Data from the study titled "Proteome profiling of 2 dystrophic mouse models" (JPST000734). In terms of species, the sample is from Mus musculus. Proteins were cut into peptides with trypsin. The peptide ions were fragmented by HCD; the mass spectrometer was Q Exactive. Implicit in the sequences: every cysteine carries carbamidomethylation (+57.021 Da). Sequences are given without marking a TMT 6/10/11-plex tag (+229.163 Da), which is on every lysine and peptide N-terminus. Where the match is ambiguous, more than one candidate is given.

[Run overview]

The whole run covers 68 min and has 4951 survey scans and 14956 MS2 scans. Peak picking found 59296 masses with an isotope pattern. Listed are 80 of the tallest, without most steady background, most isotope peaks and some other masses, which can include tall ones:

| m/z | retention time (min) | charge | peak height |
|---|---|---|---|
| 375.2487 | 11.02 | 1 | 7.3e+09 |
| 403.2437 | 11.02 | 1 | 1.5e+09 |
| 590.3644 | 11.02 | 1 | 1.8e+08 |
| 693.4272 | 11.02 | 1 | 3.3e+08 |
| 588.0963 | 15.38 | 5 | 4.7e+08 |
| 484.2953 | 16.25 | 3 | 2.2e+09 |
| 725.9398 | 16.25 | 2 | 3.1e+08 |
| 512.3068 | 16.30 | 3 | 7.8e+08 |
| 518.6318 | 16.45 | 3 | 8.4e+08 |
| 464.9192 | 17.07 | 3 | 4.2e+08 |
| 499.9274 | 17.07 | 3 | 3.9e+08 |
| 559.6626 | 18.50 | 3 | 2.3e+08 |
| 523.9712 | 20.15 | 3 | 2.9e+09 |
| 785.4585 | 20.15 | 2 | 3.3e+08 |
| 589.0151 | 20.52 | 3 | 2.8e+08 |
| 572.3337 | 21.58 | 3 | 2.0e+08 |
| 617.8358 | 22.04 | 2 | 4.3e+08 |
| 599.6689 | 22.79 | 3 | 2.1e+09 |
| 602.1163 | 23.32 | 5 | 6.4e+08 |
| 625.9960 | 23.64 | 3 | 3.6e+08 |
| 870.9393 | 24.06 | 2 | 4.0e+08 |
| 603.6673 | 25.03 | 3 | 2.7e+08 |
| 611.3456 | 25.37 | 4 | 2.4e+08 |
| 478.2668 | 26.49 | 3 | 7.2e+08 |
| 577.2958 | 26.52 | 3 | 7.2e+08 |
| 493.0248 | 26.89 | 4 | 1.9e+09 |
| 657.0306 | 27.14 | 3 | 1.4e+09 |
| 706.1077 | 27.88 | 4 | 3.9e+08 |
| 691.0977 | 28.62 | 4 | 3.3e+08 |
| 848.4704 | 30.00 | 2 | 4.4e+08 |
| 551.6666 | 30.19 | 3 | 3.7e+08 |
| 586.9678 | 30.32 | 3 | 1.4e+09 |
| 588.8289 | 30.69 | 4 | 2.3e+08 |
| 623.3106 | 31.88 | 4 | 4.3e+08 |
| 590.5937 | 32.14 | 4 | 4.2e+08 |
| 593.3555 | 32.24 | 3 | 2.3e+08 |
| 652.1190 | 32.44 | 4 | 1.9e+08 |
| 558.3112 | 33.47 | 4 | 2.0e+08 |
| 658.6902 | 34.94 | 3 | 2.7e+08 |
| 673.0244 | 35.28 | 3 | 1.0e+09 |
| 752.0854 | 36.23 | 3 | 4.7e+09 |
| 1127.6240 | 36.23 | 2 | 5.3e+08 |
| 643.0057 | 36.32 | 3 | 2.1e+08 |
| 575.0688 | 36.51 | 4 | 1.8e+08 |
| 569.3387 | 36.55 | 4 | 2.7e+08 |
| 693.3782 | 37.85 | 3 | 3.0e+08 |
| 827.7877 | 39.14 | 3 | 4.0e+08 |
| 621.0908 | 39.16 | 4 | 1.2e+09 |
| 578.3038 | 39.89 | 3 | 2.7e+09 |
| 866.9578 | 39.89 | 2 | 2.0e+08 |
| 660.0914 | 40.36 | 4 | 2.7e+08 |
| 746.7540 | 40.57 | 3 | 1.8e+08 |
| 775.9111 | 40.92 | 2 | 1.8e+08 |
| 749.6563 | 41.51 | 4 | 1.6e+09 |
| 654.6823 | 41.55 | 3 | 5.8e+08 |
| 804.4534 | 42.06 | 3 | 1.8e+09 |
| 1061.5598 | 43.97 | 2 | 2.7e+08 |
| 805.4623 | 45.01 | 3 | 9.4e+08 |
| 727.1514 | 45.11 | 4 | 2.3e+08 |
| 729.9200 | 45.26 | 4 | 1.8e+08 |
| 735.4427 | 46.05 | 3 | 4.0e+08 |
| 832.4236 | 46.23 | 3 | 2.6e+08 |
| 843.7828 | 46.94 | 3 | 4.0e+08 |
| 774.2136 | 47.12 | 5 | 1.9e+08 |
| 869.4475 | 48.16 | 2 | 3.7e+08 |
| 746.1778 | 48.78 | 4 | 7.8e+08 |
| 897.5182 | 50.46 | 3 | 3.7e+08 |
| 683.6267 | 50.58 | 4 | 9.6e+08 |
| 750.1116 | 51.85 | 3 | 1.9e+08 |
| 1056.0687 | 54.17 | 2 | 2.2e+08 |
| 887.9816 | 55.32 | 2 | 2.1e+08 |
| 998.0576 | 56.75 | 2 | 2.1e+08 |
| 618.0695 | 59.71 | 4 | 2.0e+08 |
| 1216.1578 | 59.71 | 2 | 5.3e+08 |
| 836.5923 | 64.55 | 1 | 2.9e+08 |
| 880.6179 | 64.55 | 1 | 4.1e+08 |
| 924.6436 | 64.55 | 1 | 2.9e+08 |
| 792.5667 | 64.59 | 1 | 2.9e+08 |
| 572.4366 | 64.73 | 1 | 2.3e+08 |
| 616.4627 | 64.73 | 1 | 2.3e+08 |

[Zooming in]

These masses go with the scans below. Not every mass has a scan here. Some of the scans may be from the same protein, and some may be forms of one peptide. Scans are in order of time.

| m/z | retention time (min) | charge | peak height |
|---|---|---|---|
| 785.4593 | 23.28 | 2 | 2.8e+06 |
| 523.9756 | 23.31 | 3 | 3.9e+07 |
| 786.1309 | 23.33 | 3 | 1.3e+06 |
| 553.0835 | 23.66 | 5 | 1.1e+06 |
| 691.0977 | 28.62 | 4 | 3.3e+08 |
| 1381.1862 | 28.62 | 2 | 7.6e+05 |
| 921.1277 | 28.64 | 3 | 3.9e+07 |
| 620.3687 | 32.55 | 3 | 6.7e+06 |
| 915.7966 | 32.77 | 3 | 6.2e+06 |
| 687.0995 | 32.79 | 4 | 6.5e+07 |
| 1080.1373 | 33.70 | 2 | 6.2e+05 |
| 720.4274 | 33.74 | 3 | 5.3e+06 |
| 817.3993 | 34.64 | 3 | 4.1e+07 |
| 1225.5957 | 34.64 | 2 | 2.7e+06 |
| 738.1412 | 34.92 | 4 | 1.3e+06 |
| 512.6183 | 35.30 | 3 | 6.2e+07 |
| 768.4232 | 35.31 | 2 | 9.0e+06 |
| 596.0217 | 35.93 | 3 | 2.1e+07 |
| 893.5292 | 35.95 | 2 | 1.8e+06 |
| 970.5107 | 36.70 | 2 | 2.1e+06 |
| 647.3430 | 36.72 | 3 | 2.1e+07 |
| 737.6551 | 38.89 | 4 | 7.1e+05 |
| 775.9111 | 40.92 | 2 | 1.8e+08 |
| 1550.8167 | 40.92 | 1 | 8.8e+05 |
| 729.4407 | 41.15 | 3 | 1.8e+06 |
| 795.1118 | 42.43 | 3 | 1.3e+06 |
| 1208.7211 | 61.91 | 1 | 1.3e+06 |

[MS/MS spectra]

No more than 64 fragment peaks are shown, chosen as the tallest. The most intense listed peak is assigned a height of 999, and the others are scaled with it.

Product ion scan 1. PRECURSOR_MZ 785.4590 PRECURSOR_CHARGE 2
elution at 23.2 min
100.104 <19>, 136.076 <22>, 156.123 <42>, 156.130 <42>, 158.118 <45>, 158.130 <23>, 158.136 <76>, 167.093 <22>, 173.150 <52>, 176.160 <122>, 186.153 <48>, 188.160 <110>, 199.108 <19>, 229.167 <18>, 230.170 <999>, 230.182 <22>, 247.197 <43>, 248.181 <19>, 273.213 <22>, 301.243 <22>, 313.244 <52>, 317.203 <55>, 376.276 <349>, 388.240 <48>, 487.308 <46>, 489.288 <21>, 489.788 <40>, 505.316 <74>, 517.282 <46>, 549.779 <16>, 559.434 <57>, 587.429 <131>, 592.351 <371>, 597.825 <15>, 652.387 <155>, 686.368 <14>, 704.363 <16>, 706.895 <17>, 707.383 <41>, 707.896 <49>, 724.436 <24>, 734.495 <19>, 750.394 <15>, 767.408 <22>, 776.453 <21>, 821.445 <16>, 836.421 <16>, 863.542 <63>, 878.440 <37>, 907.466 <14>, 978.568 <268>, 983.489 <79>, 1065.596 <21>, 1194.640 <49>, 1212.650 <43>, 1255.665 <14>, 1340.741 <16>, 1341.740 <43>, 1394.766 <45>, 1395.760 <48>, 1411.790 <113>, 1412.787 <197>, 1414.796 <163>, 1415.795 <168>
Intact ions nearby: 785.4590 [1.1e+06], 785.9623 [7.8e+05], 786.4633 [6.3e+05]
Match: KFEDSEK
Probability correct: 99%
Alternatives: none
Ion assignments: 230.170 whole tag | 376.276 y1 | 487.308 y2-H2O | 489.788 b4++ | 505.316 y2 | 559.434 a1 | 587.429 b1 | 592.351 y3 | 597.825 b6++ | 707.383 y4 | 734.495 b2 | 776.453 p-H2O++ | 836.421 y5 | 863.542 b3 | 978.568 b4 | 983.489 y6 | 1065.596 b5 | 1194.640 b6

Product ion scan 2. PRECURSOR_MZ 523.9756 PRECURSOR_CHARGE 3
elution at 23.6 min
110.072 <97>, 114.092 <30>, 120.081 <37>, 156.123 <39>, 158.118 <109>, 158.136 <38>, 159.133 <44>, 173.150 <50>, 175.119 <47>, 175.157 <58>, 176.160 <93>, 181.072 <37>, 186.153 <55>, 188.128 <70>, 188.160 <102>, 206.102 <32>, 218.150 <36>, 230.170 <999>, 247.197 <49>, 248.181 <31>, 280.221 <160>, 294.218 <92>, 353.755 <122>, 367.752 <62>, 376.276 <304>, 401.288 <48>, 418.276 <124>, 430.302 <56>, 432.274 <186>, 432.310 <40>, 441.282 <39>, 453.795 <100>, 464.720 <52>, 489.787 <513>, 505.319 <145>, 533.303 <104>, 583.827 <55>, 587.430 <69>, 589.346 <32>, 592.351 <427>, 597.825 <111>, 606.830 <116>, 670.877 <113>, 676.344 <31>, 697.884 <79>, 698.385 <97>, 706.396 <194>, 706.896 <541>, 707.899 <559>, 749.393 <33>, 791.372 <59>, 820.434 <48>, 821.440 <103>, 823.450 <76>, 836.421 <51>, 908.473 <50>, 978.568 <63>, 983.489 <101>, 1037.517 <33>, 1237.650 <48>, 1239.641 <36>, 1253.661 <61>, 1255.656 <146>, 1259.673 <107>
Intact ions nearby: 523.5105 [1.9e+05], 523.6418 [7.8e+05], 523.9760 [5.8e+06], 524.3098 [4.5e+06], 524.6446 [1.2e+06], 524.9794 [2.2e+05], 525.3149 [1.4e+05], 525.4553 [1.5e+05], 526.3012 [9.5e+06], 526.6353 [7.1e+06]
The same neutral mass as scan 1, at another charge and at about the same time. The peaks in common include that scan's b4, b4++, b6++, y1, y2, y3, y5 and y6.
Match: KFEDSEK
Probability correct: 99%
Alternatives: none
Ion assignments: 120.081 F immonium | 230.170 whole tag | 294.218 b1++ | 367.752 b2++ | 376.276 y1 | 432.274 b3++ | 489.787 b4++ | 505.319 y2 | 533.303 b5++ | 587.430 b1 | 592.351 y3 | 597.825 b6++ | 836.421 y5 | 978.568 b4 | 983.489 y6

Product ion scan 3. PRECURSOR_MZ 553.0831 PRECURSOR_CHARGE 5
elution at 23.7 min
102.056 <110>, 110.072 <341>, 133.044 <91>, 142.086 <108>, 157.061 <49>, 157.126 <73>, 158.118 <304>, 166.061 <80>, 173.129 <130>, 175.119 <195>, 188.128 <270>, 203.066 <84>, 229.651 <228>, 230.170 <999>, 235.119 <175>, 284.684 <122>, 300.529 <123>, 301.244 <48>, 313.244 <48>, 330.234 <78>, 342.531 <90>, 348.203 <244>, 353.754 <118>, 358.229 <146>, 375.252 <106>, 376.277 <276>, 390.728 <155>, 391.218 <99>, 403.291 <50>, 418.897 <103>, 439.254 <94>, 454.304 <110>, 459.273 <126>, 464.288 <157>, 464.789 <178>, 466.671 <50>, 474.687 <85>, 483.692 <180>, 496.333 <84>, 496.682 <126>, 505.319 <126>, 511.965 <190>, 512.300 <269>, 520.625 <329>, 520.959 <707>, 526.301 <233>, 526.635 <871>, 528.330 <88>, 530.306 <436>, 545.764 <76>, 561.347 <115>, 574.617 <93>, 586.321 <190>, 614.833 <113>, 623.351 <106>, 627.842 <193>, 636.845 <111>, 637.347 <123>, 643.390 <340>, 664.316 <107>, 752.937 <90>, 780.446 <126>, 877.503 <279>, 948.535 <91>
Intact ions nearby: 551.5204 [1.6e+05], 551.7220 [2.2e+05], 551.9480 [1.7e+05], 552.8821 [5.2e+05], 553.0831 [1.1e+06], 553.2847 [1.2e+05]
Match: QM(ox)EKDETVSDCSPHIANIGR
Probability correct: 90%
Alternatives: none
Ion assignments: 102.056 E immonium | 110.072 H immonium | 133.044 C(cam) immonium | 175.119 y1 | 230.170 whole tag | 330.234 a1 | 358.229 b1 | 390.728 y7++ | 439.254 y8++ | 459.273 y4 | 530.306 y5 | 643.390 y6 | 780.446 y7 | 877.503 y8

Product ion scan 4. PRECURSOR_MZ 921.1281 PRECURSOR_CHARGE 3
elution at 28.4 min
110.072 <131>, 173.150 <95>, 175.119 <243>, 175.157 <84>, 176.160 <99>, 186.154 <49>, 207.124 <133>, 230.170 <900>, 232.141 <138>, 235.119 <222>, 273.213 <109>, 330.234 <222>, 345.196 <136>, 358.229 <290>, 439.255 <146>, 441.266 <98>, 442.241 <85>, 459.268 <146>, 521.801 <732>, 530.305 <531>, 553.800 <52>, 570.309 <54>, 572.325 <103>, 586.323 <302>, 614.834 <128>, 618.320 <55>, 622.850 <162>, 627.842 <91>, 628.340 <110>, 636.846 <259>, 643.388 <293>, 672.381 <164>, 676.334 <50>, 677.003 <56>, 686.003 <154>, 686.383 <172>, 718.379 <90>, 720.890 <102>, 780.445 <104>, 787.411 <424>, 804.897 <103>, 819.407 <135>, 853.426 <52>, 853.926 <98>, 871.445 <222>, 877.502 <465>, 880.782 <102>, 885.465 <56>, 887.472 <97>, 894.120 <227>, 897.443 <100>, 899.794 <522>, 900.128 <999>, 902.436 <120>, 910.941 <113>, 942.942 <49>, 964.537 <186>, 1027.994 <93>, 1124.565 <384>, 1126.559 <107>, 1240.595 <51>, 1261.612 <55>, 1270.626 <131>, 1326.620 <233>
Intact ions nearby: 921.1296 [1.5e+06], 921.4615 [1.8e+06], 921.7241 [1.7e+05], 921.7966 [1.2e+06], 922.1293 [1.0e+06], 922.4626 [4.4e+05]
Same neutral mass as scan 3, in a different charge state, but 5 min later. Shared peaks include scan 3's b1, y1, y4, y5, y6, y7, y8 and y8++.
Match: QM(ox)EKDETVSDCSPHIANIGR
Probability correct: 99%
Alternatives: none
Ion assignments: 110.072 H immonium | 175.119 y1 | 230.170 whole tag | 232.141 y2 | 330.234 a1 | 358.229 b1 | 439.255 y8++ | 441.266 b2-CH4SO | 442.241 y4-NH3 | 459.268 y4 | 530.305 y5 | 553.800 b5++ | 570.309 b3-CH4SO | 618.320 b6++ | 643.388 y6 | 718.379 b8++ | 780.445 y7 | 819.407 b10++ | 877.502 y8 | 899.794 p-CH4SO+++ | 900.128 p-CH4SO+++ isotope | 942.942 b12++ | 964.537 y9 | 1124.565 y10 | 1326.620 y12

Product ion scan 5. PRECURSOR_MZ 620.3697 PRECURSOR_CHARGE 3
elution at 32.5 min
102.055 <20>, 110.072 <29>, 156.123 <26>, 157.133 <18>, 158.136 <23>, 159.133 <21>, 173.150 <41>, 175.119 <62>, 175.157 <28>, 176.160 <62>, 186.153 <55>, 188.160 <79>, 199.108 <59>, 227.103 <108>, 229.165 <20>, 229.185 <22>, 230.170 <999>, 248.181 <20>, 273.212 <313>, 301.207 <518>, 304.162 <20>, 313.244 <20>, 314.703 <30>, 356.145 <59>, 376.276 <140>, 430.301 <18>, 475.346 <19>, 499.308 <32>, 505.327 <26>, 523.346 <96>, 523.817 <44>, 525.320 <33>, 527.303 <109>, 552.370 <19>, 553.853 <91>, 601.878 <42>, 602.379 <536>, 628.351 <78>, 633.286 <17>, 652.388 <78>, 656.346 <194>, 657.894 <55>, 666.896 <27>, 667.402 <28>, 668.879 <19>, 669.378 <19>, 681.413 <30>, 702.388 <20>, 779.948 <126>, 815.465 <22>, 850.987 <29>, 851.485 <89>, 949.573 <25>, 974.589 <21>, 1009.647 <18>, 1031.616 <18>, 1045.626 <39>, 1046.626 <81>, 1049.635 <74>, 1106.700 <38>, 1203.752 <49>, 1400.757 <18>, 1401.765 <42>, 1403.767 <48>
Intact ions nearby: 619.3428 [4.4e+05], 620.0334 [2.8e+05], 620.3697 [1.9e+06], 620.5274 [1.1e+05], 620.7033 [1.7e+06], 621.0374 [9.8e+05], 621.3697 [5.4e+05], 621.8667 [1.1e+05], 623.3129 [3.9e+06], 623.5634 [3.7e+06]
Match: APEEPPKEFK
Probability correct: 99%
Alternatives: none
Ion assignments: 102.055 E immonium | 199.108 int(PE-CO) | 227.103 int(PE) | 230.170 whole tag | 273.212 a1 | 301.207 b1 | 356.145 int(PEE) | 376.276 y1 | 499.308 a3 | 505.327 y4++ | 523.346 y2 | 527.303 b3 | 552.370 int(PPK) | 553.853 y5++ | 602.379 y6++ | 628.351 a4 | 652.388 y3 | 656.346 b4 | 657.894 y7-H2O++ | 666.896 y7++ | 667.402 y7++ isotope | 668.879 b8++ | 669.378 b8++ isotope | 681.413 int(EPPK) | 779.948 y9++ | 1009.647 y4 | 1106.700 y5 | 1203.752 y6

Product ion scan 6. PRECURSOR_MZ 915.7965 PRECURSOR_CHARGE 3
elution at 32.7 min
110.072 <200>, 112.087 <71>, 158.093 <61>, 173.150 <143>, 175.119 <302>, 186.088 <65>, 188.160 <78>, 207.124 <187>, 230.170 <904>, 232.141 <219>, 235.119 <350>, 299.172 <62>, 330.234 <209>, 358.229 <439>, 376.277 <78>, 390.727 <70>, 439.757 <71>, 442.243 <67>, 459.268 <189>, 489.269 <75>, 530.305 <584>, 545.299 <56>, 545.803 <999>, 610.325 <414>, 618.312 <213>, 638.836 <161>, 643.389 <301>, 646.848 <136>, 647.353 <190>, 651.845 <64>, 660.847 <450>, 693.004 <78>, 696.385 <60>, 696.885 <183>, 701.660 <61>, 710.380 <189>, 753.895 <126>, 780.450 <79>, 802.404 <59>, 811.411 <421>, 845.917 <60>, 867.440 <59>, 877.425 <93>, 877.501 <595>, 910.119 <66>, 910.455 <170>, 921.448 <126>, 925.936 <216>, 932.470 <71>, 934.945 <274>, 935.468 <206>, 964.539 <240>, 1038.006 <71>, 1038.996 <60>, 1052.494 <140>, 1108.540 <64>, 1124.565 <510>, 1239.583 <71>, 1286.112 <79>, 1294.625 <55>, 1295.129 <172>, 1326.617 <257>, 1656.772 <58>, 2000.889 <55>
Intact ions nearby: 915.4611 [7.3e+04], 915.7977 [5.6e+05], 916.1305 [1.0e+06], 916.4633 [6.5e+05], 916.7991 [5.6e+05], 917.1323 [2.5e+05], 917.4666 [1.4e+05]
Against scan 4, this peptide measures about 15.99 Da lighter. Shared peaks include that scan's y4, y5, y6, y7, y8, y9, y10 and y12. Moved by the same mass, divided by the ion's charge: scan 4's b5++ to 545.803, b6++ to 610.325, b8++ to 710.380, b10++ to 811.411, b12++ to 934.945.
Match: QMEKDETVSDCSPHIANIGR
Probability correct: 99%
Alternatives: none
Ion assignments: 110.072 H immonium | 112.087 R-NH3 immonium | 158.093 y1-NH3 | 175.119 y1 | 186.088 int(AN) | 207.124 int(PH-CO) | 230.170 whole tag | 232.141 y2 | 235.119 int(PH) | 299.172 int(IAN) | 330.234 a1 | 358.229 b1 | 390.727 y7++ | 442.243 y4-NH3 | 459.268 y4 | 489.269 b2 | 530.305 y5 | 545.803 b5++ | 610.325 b6++ | 618.312 b3 | 643.389 y6 | 651.845 b7-H2O++ | 660.847 b7++ | 710.380 b8++ | 753.895 b9++ | 780.450 y7 | 802.404 b10-H2O++ | 811.411 b10++ | 877.501 y8 | 910.119 p-NH3+++ | 910.455 p-NH3+++ isotope | 925.936 b12-H2O++ | 934.945 b12++ | 964.539 y9 | 1108.540 b15++ | 1124.565 y10 | 1239.583 y11 | 1326.617 y12

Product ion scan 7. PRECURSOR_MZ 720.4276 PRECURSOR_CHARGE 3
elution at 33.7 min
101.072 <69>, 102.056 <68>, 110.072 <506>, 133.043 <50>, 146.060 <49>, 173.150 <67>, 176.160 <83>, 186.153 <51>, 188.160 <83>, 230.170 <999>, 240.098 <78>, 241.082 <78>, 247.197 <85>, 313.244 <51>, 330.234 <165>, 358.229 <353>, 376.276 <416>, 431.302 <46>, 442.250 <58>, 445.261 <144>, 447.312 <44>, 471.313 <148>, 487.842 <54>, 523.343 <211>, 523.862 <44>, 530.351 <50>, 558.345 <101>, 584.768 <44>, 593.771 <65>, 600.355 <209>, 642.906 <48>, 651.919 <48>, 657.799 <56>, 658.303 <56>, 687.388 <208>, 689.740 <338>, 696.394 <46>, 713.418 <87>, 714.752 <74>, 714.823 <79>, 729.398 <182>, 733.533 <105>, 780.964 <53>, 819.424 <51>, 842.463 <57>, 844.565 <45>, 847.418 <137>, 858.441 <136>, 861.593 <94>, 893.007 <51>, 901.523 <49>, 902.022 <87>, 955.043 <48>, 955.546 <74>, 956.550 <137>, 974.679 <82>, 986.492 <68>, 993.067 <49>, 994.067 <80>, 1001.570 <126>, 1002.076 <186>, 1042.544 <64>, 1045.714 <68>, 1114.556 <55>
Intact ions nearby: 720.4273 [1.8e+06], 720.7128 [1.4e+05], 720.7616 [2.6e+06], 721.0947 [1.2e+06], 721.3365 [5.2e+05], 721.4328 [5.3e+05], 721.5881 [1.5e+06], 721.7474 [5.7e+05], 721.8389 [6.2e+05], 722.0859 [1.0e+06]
Match: QLEEEQQALQKK
Probability correct: 99%
Alternatives: none
Ion assignments: 101.072 Q immonium | 102.056 E immonium | 230.170 whole tag | 330.234 a1 | 358.229 b1 | 376.276 y1 | 431.302 y3++ | 471.313 b2 | 487.842 y4++ | 600.355 b3 | 642.906 y7-NH3++ | 714.752 p-NH3+++ | 729.398 b4 | 733.533 y2 | 844.565 y3-NH3 | 858.441 b5 | 861.593 y3 | 893.007 y11-NH3++ | 901.523 y11++ | 902.022 y11++ isotope | 974.679 y4 | 986.492 b6 | 1045.714 y5 | 1114.556 b7

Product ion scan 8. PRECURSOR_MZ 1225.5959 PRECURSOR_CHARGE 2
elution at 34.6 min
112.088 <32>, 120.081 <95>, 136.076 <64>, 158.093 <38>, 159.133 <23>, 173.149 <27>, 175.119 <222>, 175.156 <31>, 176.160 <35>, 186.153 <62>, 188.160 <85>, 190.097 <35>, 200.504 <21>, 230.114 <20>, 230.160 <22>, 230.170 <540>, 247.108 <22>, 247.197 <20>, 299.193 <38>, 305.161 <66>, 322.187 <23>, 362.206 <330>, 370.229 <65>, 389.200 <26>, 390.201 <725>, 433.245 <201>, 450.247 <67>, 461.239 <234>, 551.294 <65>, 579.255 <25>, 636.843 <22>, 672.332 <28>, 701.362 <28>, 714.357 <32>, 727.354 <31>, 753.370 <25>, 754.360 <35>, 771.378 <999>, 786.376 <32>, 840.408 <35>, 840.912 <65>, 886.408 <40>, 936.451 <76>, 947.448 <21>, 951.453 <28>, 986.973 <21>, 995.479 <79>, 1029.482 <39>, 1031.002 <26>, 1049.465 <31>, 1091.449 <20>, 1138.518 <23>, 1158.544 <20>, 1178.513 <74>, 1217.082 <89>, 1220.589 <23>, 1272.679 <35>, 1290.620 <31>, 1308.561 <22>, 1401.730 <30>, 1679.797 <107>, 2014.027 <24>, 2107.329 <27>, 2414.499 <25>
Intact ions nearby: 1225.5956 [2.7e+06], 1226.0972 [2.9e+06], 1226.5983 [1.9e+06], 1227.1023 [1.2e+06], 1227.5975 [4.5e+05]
Match: CAPNNKEEYN(deam)GYTGAFR
Probability correct: 99%
Alternatives: none
Ion assignments: 112.088 R-NH3 immonium | 120.081 F immonium | 136.076 Y immonium | 158.093 y1-NH3 | 175.119 y1 | 230.114 int(TGA) | 230.170 whole tag | 305.161 y2-NH3 | 322.187 y2 | 362.206 a1 | 390.201 b1 | 433.245 a2 | 450.247 y4 | 461.239 b2 | 551.294 y5 | 672.332 b4 | 701.362 b8++ | 714.357 y6 | 753.370 y7-H2O | 754.360 y7-NH3 | 771.378 y7 | 786.376 b5 | 840.408 b10++ | 840.912 b10++ isotope | 886.408 y8 | 986.973 y15-NH3++ | 995.479 y15++ | 1029.482 b14++ | 1031.002 y16++ | 1049.465 y9 | 1178.513 y10 | 1217.082 p-NH3++ | 1272.679 b7 | 1401.730 b8 | 1679.797 b10

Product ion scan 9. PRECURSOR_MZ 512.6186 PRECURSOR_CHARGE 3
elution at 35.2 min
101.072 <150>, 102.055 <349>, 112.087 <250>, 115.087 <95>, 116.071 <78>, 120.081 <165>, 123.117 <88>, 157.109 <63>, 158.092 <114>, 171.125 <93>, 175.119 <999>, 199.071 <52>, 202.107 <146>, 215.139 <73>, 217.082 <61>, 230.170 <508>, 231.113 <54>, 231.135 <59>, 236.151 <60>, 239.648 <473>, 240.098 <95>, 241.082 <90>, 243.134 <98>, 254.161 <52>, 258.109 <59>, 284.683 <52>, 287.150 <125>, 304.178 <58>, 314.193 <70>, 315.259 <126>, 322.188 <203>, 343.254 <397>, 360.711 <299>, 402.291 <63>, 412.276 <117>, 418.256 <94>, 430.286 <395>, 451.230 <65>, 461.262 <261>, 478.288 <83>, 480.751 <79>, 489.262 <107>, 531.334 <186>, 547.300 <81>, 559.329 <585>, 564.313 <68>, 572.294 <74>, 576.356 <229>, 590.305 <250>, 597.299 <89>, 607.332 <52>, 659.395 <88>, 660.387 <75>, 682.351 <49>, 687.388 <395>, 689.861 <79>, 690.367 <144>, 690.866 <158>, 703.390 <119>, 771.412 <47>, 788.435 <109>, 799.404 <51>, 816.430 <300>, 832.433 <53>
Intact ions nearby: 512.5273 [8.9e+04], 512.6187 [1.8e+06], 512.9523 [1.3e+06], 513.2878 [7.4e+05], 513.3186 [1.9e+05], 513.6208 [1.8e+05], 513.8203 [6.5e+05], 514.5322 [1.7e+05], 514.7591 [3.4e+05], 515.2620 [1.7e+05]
Match: LSEQELEFRR
Probability correct: 99%
Alternatives: none
Ion assignments: 101.072 Q immonium | 102.055 E immonium | 112.087 R-NH3 immonium | 120.081 F immonium | 157.109 y1-H2O | 158.092 y1-NH3 | 175.119 y1 | 199.071 int(SE-H2O) | 215.139 int(EL-CO) | 217.082 int(SE) | 230.170 whole tag | 231.135 y3-NH3++ | 239.648 y3++ | 240.098 int(EQ-H2O) | 243.134 int(EL) | 258.109 int(EQ) | 304.178 int(FR) | 314.193 y2-NH3 | 315.259 a1 | 343.254 b1 | 360.711 y5++ | 402.291 a2 | 412.276 b2-H2O | 430.286 b2 | 461.262 y3-NH3 | 478.288 y3 | 480.751 y7-NH3++ | 489.262 y7++ | 531.334 a3 | 559.329 b3 | 590.305 y4-NH3 | 597.299 y9++ | 607.332 y4 | 659.395 a4 | 687.388 b4 | 703.390 y5-NH3 | 788.435 a5 | 799.404 b5-NH3 | 816.430 b5 | 832.433 y6-NH3

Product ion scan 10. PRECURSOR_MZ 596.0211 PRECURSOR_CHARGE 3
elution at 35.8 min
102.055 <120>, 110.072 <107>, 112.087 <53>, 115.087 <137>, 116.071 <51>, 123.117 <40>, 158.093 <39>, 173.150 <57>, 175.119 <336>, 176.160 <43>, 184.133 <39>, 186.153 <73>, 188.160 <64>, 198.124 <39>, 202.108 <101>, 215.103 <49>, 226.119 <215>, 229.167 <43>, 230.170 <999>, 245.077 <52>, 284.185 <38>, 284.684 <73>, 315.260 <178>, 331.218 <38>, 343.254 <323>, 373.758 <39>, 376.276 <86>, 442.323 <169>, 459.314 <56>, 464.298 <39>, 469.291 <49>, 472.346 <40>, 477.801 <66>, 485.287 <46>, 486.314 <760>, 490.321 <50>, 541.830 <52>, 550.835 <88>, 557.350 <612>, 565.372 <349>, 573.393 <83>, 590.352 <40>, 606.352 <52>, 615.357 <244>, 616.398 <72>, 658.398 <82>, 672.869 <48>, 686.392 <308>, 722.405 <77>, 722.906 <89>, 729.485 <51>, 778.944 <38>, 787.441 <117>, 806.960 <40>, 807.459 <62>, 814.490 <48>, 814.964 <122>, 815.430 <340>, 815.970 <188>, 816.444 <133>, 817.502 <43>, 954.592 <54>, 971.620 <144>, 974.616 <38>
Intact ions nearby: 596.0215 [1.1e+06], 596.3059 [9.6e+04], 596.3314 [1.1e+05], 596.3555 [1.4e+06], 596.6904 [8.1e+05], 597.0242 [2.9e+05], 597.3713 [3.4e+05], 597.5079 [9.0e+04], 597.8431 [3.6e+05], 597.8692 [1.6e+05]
Match: LVDEEPQLTKR
Probability correct: 99%
Alternatives: none
Ion assignments: 102.055 E immonium | 112.087 R-NH3 immonium | 158.093 y1-NH3 | 175.119 y1 | 198.124 int(PQ-CO) | 215.103 int(VD) | 226.119 int(PQ) | 230.170 whole tag | 245.077 int(DE) | 315.260 a1 | 343.254 b1 | 373.758 y4++ | 442.323 b2 | 459.314 int(TK) | 477.801 y6-NH3++ | 486.314 y6++ | 541.830 y7-H2O++ | 550.835 y7++ | 557.350 b3 | 606.352 y8-H2O++ | 615.357 y8++ | 616.398 y3-NH3 | 658.398 a4 | 672.869 y9++ | 686.392 b4 | 722.405 y10++ | 722.906 y10++ isotope | 729.485 y4-NH3 | 787.441 a5 | 815.430 b5 | 954.592 y6-NH3 | 971.620 y6

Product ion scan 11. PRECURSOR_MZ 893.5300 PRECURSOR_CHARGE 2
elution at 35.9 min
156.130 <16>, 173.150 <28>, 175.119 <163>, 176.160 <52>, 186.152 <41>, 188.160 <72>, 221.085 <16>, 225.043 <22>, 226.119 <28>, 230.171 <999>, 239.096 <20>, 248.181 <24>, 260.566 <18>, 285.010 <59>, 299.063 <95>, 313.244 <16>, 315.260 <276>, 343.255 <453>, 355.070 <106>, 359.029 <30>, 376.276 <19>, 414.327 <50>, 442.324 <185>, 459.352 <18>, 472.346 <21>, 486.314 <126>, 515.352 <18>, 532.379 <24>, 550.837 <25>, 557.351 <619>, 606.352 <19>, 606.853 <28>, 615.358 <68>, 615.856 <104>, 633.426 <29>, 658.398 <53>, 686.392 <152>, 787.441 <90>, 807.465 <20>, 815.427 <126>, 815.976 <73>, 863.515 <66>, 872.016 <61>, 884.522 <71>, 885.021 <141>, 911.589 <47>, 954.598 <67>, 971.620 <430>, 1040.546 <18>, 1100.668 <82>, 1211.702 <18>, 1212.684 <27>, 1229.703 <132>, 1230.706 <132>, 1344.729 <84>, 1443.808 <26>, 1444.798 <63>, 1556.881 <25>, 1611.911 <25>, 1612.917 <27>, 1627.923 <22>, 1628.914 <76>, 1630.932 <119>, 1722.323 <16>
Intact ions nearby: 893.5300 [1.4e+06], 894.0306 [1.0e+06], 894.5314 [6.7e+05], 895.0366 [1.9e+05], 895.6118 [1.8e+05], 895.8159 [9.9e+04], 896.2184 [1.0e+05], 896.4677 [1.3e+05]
The same neutral mass as scan 10, at another charge and at about the same time. Recurring here: scan 10's b2, b3, b4, y1, y6, y6++, y7++ and y8++.
Match: LVDEEPQLTKR
Probability correct: 99%
Alternatives: none
Ion assignments: 175.119 y1 | 226.119 int(PQ) | 230.171 whole tag | 315.260 a1 | 343.255 b1 | 414.327 a2 | 442.324 b2 | 486.314 y6++ | 515.352 y2-NH3 | 532.379 y2 | 550.837 y7++ | 557.351 b3 | 606.352 y8-H2O++ | 615.358 y8++ | 633.426 y3 | 658.398 a4 | 686.392 b4 | 884.522 p-H2O++ | 885.021 p-NH3++ | 954.598 y6-NH3 | 971.620 y6 | 1040.546 b7 | 1100.668 y7 | 1211.702 y8-H2O | 1212.684 y8-NH3 | 1229.703 y8 | 1230.706 y8 isotope | 1344.729 y9 | 1443.808 y10

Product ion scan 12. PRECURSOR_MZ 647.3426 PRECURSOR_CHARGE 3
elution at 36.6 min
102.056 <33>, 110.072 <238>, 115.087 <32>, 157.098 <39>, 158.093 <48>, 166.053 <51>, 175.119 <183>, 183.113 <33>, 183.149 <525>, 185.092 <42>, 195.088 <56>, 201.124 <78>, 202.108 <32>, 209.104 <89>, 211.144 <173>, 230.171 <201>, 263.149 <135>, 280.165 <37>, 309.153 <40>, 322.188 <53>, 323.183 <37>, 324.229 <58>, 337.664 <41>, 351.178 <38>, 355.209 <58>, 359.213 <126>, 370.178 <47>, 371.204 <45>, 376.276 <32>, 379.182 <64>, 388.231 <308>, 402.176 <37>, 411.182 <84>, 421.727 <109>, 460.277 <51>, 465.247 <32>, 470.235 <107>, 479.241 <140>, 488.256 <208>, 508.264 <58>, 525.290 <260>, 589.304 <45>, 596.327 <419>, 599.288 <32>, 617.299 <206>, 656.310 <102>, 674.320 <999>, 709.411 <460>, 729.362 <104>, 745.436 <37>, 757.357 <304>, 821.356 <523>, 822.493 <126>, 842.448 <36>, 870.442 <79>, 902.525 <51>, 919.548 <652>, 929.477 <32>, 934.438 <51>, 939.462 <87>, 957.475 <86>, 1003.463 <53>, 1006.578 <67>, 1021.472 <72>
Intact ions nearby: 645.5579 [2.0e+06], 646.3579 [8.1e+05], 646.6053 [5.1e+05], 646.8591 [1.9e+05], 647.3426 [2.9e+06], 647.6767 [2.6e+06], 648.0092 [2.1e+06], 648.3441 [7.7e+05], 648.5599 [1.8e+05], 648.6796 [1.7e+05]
Match: EEEGM(ox)LSPILAHGGVR
Probability correct: 99%
Alternatives: none
Ion assignments: 102.056 E immonium | 110.072 H immonium | 157.098 int(GV) | 158.093 y1-NH3 | 175.119 y1 | 183.113 int(LS-H2O) | 183.149 int(PI-CO) | 185.092 int(SP) | 195.088 int(HG) | 201.124 int(LS) | 209.104 int(AH) | 211.144 int(PI) | 230.171 whole tag | 263.149 y5++ | 322.188 int(LAH) | 324.229 int(PIL) | 351.178 int(HGGV) | 355.209 y7++ | 359.213 b1 | 371.204 y4-NH3 | 388.231 y4 | 460.277 y9++ | 488.256 b2 | 508.264 y5-NH3 | 525.290 y5 | 589.304 a3 | 596.327 y6 | 599.288 b3-H2O | 617.299 b3 | 656.310 b4-H2O | 674.320 b4 | 709.411 y7 | 757.357 b5-CH4SO | 821.356 b5 | 822.493 y8 | 870.442 b6-CH4SO | 902.525 y9-NH3 | 919.548 y9 | 934.438 b6 | 957.475 b7-CH4SO | 1003.463 b7-H2O | 1006.578 y10 | 1021.472 b7

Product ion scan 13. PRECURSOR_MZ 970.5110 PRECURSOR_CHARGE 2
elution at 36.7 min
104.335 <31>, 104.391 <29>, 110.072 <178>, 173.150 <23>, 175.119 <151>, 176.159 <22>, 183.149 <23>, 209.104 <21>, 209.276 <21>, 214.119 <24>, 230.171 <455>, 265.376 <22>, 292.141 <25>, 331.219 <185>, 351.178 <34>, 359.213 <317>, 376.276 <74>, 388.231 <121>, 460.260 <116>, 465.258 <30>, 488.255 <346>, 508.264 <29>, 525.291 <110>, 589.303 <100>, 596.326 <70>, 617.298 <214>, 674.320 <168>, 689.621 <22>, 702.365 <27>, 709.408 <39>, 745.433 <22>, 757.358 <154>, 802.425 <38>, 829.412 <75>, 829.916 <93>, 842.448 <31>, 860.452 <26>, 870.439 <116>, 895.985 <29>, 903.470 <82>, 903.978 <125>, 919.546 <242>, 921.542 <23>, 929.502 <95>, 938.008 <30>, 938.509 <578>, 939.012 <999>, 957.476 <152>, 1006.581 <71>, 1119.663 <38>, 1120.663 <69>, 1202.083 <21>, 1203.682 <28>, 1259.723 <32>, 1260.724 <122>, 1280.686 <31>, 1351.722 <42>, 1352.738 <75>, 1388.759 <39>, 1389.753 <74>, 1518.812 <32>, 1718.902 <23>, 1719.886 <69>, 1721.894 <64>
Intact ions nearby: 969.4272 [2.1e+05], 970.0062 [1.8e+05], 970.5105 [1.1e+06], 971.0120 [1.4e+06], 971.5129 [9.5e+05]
The same neutral mass as scan 12, in a different charge state and at about the same time. The peaks in common include scan 12's b4, y1, y4, y5, y6, y7, y9 and y10.
Match: EEEGM(ox)LSPILAHGGVR
Probability correct: 99%
Alternatives: none
Ion assignments: 110.072 H immonium | 175.119 y1 | 214.119 int(GGV) | 230.171 whole tag | 331.219 a1 | 351.178 int(HGGV) | 359.213 b1 | 388.231 y4 | 460.260 a2 | 488.255 b2 | 508.264 y5-NH3 | 525.291 y5 | 589.303 a3 | 596.326 y6 | 617.298 b3 | 674.320 b4 | 709.408 y7 | 757.358 b5-CH4SO | 870.439 b6-CH4SO | 919.546 y9 | 938.509 p-CH4SO++ | 939.012 p-CH4SO++ isotope | 957.476 b7-CH4SO | 1006.581 y10 | 1119.663 y11 | 1259.723 y13-CH4SO | 1280.686 b10-CH4SO | 1351.722 b11-CH4SO | 1388.759 y14-CH4SO

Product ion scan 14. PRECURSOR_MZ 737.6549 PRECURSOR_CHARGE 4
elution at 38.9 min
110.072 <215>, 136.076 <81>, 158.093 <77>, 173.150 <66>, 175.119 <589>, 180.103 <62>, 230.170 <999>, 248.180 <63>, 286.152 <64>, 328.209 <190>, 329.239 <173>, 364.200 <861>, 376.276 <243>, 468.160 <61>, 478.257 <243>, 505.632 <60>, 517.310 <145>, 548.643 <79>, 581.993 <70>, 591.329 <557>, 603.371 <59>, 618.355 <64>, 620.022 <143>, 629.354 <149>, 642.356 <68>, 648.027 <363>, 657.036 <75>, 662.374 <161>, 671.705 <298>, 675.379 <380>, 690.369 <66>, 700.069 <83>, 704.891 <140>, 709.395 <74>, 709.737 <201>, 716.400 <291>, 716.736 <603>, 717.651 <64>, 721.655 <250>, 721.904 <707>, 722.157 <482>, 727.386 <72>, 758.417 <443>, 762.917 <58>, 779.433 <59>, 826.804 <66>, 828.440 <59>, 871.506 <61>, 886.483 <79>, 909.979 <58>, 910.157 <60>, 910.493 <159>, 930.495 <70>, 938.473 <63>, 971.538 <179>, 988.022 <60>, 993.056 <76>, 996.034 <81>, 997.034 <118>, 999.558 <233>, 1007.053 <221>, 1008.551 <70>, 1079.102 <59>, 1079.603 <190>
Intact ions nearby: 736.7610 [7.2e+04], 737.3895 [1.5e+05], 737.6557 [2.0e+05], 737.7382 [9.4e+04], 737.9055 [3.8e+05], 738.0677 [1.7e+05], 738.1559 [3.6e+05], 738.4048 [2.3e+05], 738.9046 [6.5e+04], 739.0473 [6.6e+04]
Match: ERPDVETQKTELGALM(ox)GTTLQR
Probability correct: 90%
Alternatives: none
Ion assignments: 158.093 y1-NH3 | 175.119 y1 | 230.170 whole tag | 286.152 y2-NH3 | 364.200 b4++ | 478.257 b6++ | 517.310 y4 | 591.329 b11+++ | 618.355 y5 | 648.027 b13+++ | 671.705 b14+++ | 675.379 y6 | 709.395 b15+++ | 721.655 p-CH4SO++++ | 721.904 p-CH4SO++++ isotope | 722.157 p-CH4SO++++ 2nd isotope | 758.417 b16+++ | 871.506 y8-CH4SO | 886.483 b11++ | 938.473 b6-NH3 | 971.538 b13++ | 999.558 y10-CH4SO | 1007.053 b14++

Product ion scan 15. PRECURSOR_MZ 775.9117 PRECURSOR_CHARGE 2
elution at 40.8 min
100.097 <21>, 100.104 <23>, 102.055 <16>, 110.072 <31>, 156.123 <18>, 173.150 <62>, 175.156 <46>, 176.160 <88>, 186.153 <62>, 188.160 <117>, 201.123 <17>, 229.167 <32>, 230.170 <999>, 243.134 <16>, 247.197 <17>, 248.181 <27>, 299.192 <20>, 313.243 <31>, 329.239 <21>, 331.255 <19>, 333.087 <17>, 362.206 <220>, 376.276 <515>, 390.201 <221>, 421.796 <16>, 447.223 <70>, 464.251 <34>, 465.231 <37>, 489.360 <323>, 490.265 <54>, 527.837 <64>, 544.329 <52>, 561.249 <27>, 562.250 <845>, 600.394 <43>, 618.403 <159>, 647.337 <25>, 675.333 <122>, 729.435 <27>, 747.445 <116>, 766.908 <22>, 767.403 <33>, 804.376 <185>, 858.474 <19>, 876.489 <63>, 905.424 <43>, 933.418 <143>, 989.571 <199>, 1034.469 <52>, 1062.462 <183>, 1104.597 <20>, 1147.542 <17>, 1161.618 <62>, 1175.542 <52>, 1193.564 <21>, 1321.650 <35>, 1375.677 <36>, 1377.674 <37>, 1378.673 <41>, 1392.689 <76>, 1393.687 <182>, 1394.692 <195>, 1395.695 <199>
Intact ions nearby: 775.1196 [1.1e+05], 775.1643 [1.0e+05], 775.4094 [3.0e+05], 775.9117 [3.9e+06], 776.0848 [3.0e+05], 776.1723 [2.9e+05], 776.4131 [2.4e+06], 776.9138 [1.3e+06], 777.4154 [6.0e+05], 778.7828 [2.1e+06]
Match: CGDLEEELK
Probability correct: 99%
Alternatives: none
Ion assignments: 102.055 E immonium | 230.170 whole tag | 243.134 int(LE) | 362.206 a1 | 376.276 y1 | 390.201 b1 | 447.223 b2 | 489.360 y2 | 562.250 b3 | 600.394 y3-H2O | 618.403 y3 | 647.337 a4 | 675.333 b4 | 729.435 y4-H2O | 747.445 y4 | 766.908 p-H2O++ | 767.403 p-NH3++ | 804.376 b5 | 858.474 y5-H2O | 876.489 y5 | 905.424 a6 | 933.418 b6 | 989.571 y6 | 1034.469 a7 | 1062.462 b7 | 1104.597 y7 | 1161.618 y8 | 1175.542 b8

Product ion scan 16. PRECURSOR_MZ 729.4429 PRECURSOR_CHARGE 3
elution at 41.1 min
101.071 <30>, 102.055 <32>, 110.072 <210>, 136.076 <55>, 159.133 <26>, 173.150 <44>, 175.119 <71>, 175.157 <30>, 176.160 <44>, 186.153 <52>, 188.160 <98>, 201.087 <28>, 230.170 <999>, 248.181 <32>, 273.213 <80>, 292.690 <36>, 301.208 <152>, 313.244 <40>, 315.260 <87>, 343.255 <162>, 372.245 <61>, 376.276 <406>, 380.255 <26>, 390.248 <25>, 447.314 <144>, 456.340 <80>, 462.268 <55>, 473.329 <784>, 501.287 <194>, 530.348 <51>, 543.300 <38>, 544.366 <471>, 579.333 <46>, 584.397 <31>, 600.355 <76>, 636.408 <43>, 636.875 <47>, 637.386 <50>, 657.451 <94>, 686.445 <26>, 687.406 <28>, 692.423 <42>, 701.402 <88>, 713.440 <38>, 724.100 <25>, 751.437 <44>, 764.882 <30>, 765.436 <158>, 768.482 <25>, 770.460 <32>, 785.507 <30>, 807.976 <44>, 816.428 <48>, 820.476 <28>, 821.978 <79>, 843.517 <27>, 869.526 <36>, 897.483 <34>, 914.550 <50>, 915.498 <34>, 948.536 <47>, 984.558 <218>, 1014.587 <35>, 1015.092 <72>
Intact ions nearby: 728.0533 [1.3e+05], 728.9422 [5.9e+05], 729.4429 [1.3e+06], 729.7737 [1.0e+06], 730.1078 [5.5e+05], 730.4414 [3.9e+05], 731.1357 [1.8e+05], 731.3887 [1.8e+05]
Match: AAEVESVKEQLPAK
Probability correct: 99%
Alternatives: none
Ion assignments: 101.071 Q immonium | 102.055 E immonium | 230.170 whole tag | 273.213 a1 | 301.208 b1 | 372.245 b2 | 376.276 y1 | 447.314 y2 | 501.287 b3 | 544.366 y3 | 600.355 b4 | 636.408 y7++ | 657.451 y4 | 701.402 b9++ | 765.436 b10++ | 768.482 y5-NH3 | 785.507 y5 | 816.428 b6 | 821.978 b11++ | 843.517 y11++ | 897.483 b7-H2O | 914.550 y6 | 915.498 b7

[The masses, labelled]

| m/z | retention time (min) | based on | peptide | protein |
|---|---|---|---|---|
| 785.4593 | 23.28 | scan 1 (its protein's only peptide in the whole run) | KFEDSEK | Srpra (rests on one peptide) |
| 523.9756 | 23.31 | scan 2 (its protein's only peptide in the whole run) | KFEDSEK | Srpra (rests on one peptide) |
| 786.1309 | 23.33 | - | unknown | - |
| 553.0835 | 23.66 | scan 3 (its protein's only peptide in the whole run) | QM(ox)EKDETVSDCSPHIANIGR | Capzb (rests on one peptide) |
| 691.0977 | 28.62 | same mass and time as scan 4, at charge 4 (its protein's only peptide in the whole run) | QM(ox)EKDETVSDCSPHIANIGR | Capzb (rests on one peptide) |
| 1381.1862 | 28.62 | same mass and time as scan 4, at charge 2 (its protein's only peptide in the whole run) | QM(ox)EKDETVSDCSPHIANIGR | Capzb (rests on one peptide) |
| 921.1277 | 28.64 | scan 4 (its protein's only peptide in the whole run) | QM(ox)EKDETVSDCSPHIANIGR | Capzb (rests on one peptide) |
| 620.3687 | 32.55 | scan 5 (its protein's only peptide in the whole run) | APEEPPKEFK | UPF0690 protein C1orf52 homolog (Q9CWU4) (rests on one peptide) |
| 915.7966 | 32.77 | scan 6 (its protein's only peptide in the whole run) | QMEKDETVSDCSPHIANIGR | Capzb (rests on one peptide) |
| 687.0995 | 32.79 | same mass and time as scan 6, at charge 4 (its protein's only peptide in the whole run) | QMEKDETVSDCSPHIANIGR | Capzb (rests on one peptide) |
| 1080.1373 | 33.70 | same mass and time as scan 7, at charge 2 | QLEEEQQALQKK | Tpm2 |
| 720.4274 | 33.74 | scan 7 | QLEEEQQALQKK | Tpm2 |
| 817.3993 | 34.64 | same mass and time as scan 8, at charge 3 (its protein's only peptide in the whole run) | CAPNNKEEYN(deam)GYTGAFR | Tf (rests on one peptide) |
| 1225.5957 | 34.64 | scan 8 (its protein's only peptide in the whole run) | CAPNNKEEYN(deam)GYTGAFR | Tf (rests on one peptide) |
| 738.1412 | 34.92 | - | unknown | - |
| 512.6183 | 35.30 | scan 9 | LSEQELEFRR | Immt |
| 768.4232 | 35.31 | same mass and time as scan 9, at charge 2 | LSEQELEFRR | Immt |
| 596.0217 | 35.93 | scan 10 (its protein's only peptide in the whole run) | LVDEEPQLTKR | Abcf2 (rests on one peptide) |
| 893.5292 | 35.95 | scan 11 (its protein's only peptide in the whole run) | LVDEEPQLTKR | Abcf2 (rests on one peptide) |
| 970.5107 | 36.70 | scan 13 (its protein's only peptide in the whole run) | EEEGM(ox)LSPILAHGGVR | Ap1m1 (rests on one peptide) |
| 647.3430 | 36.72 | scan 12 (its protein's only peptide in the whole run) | EEEGM(ox)LSPILAHGGVR | Ap1m1 (rests on one peptide) |
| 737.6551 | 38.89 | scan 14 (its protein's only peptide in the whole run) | ERPDVETQKTELGALM(ox)GTTLQR | Usp4 (rests on one peptide) |
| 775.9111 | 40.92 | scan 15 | CGDLEEELK | Tpm2 (or a close relative) |
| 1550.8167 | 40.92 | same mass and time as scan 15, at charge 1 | CGDLEEELK | Tpm2 (or a close relative) |
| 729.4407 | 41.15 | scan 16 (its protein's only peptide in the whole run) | AAEVESVKEQLPAK | Map4 (rests on one peptide) |
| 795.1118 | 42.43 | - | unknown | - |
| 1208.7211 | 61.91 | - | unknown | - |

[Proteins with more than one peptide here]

- Scans 7 and 15: 2 peptides of Tropomyosin beta chain (Tpm2, P58774). These scans cover residues 38-49 and 190-198 of its 284 residues. 1 of the peptides could also come from a close relative.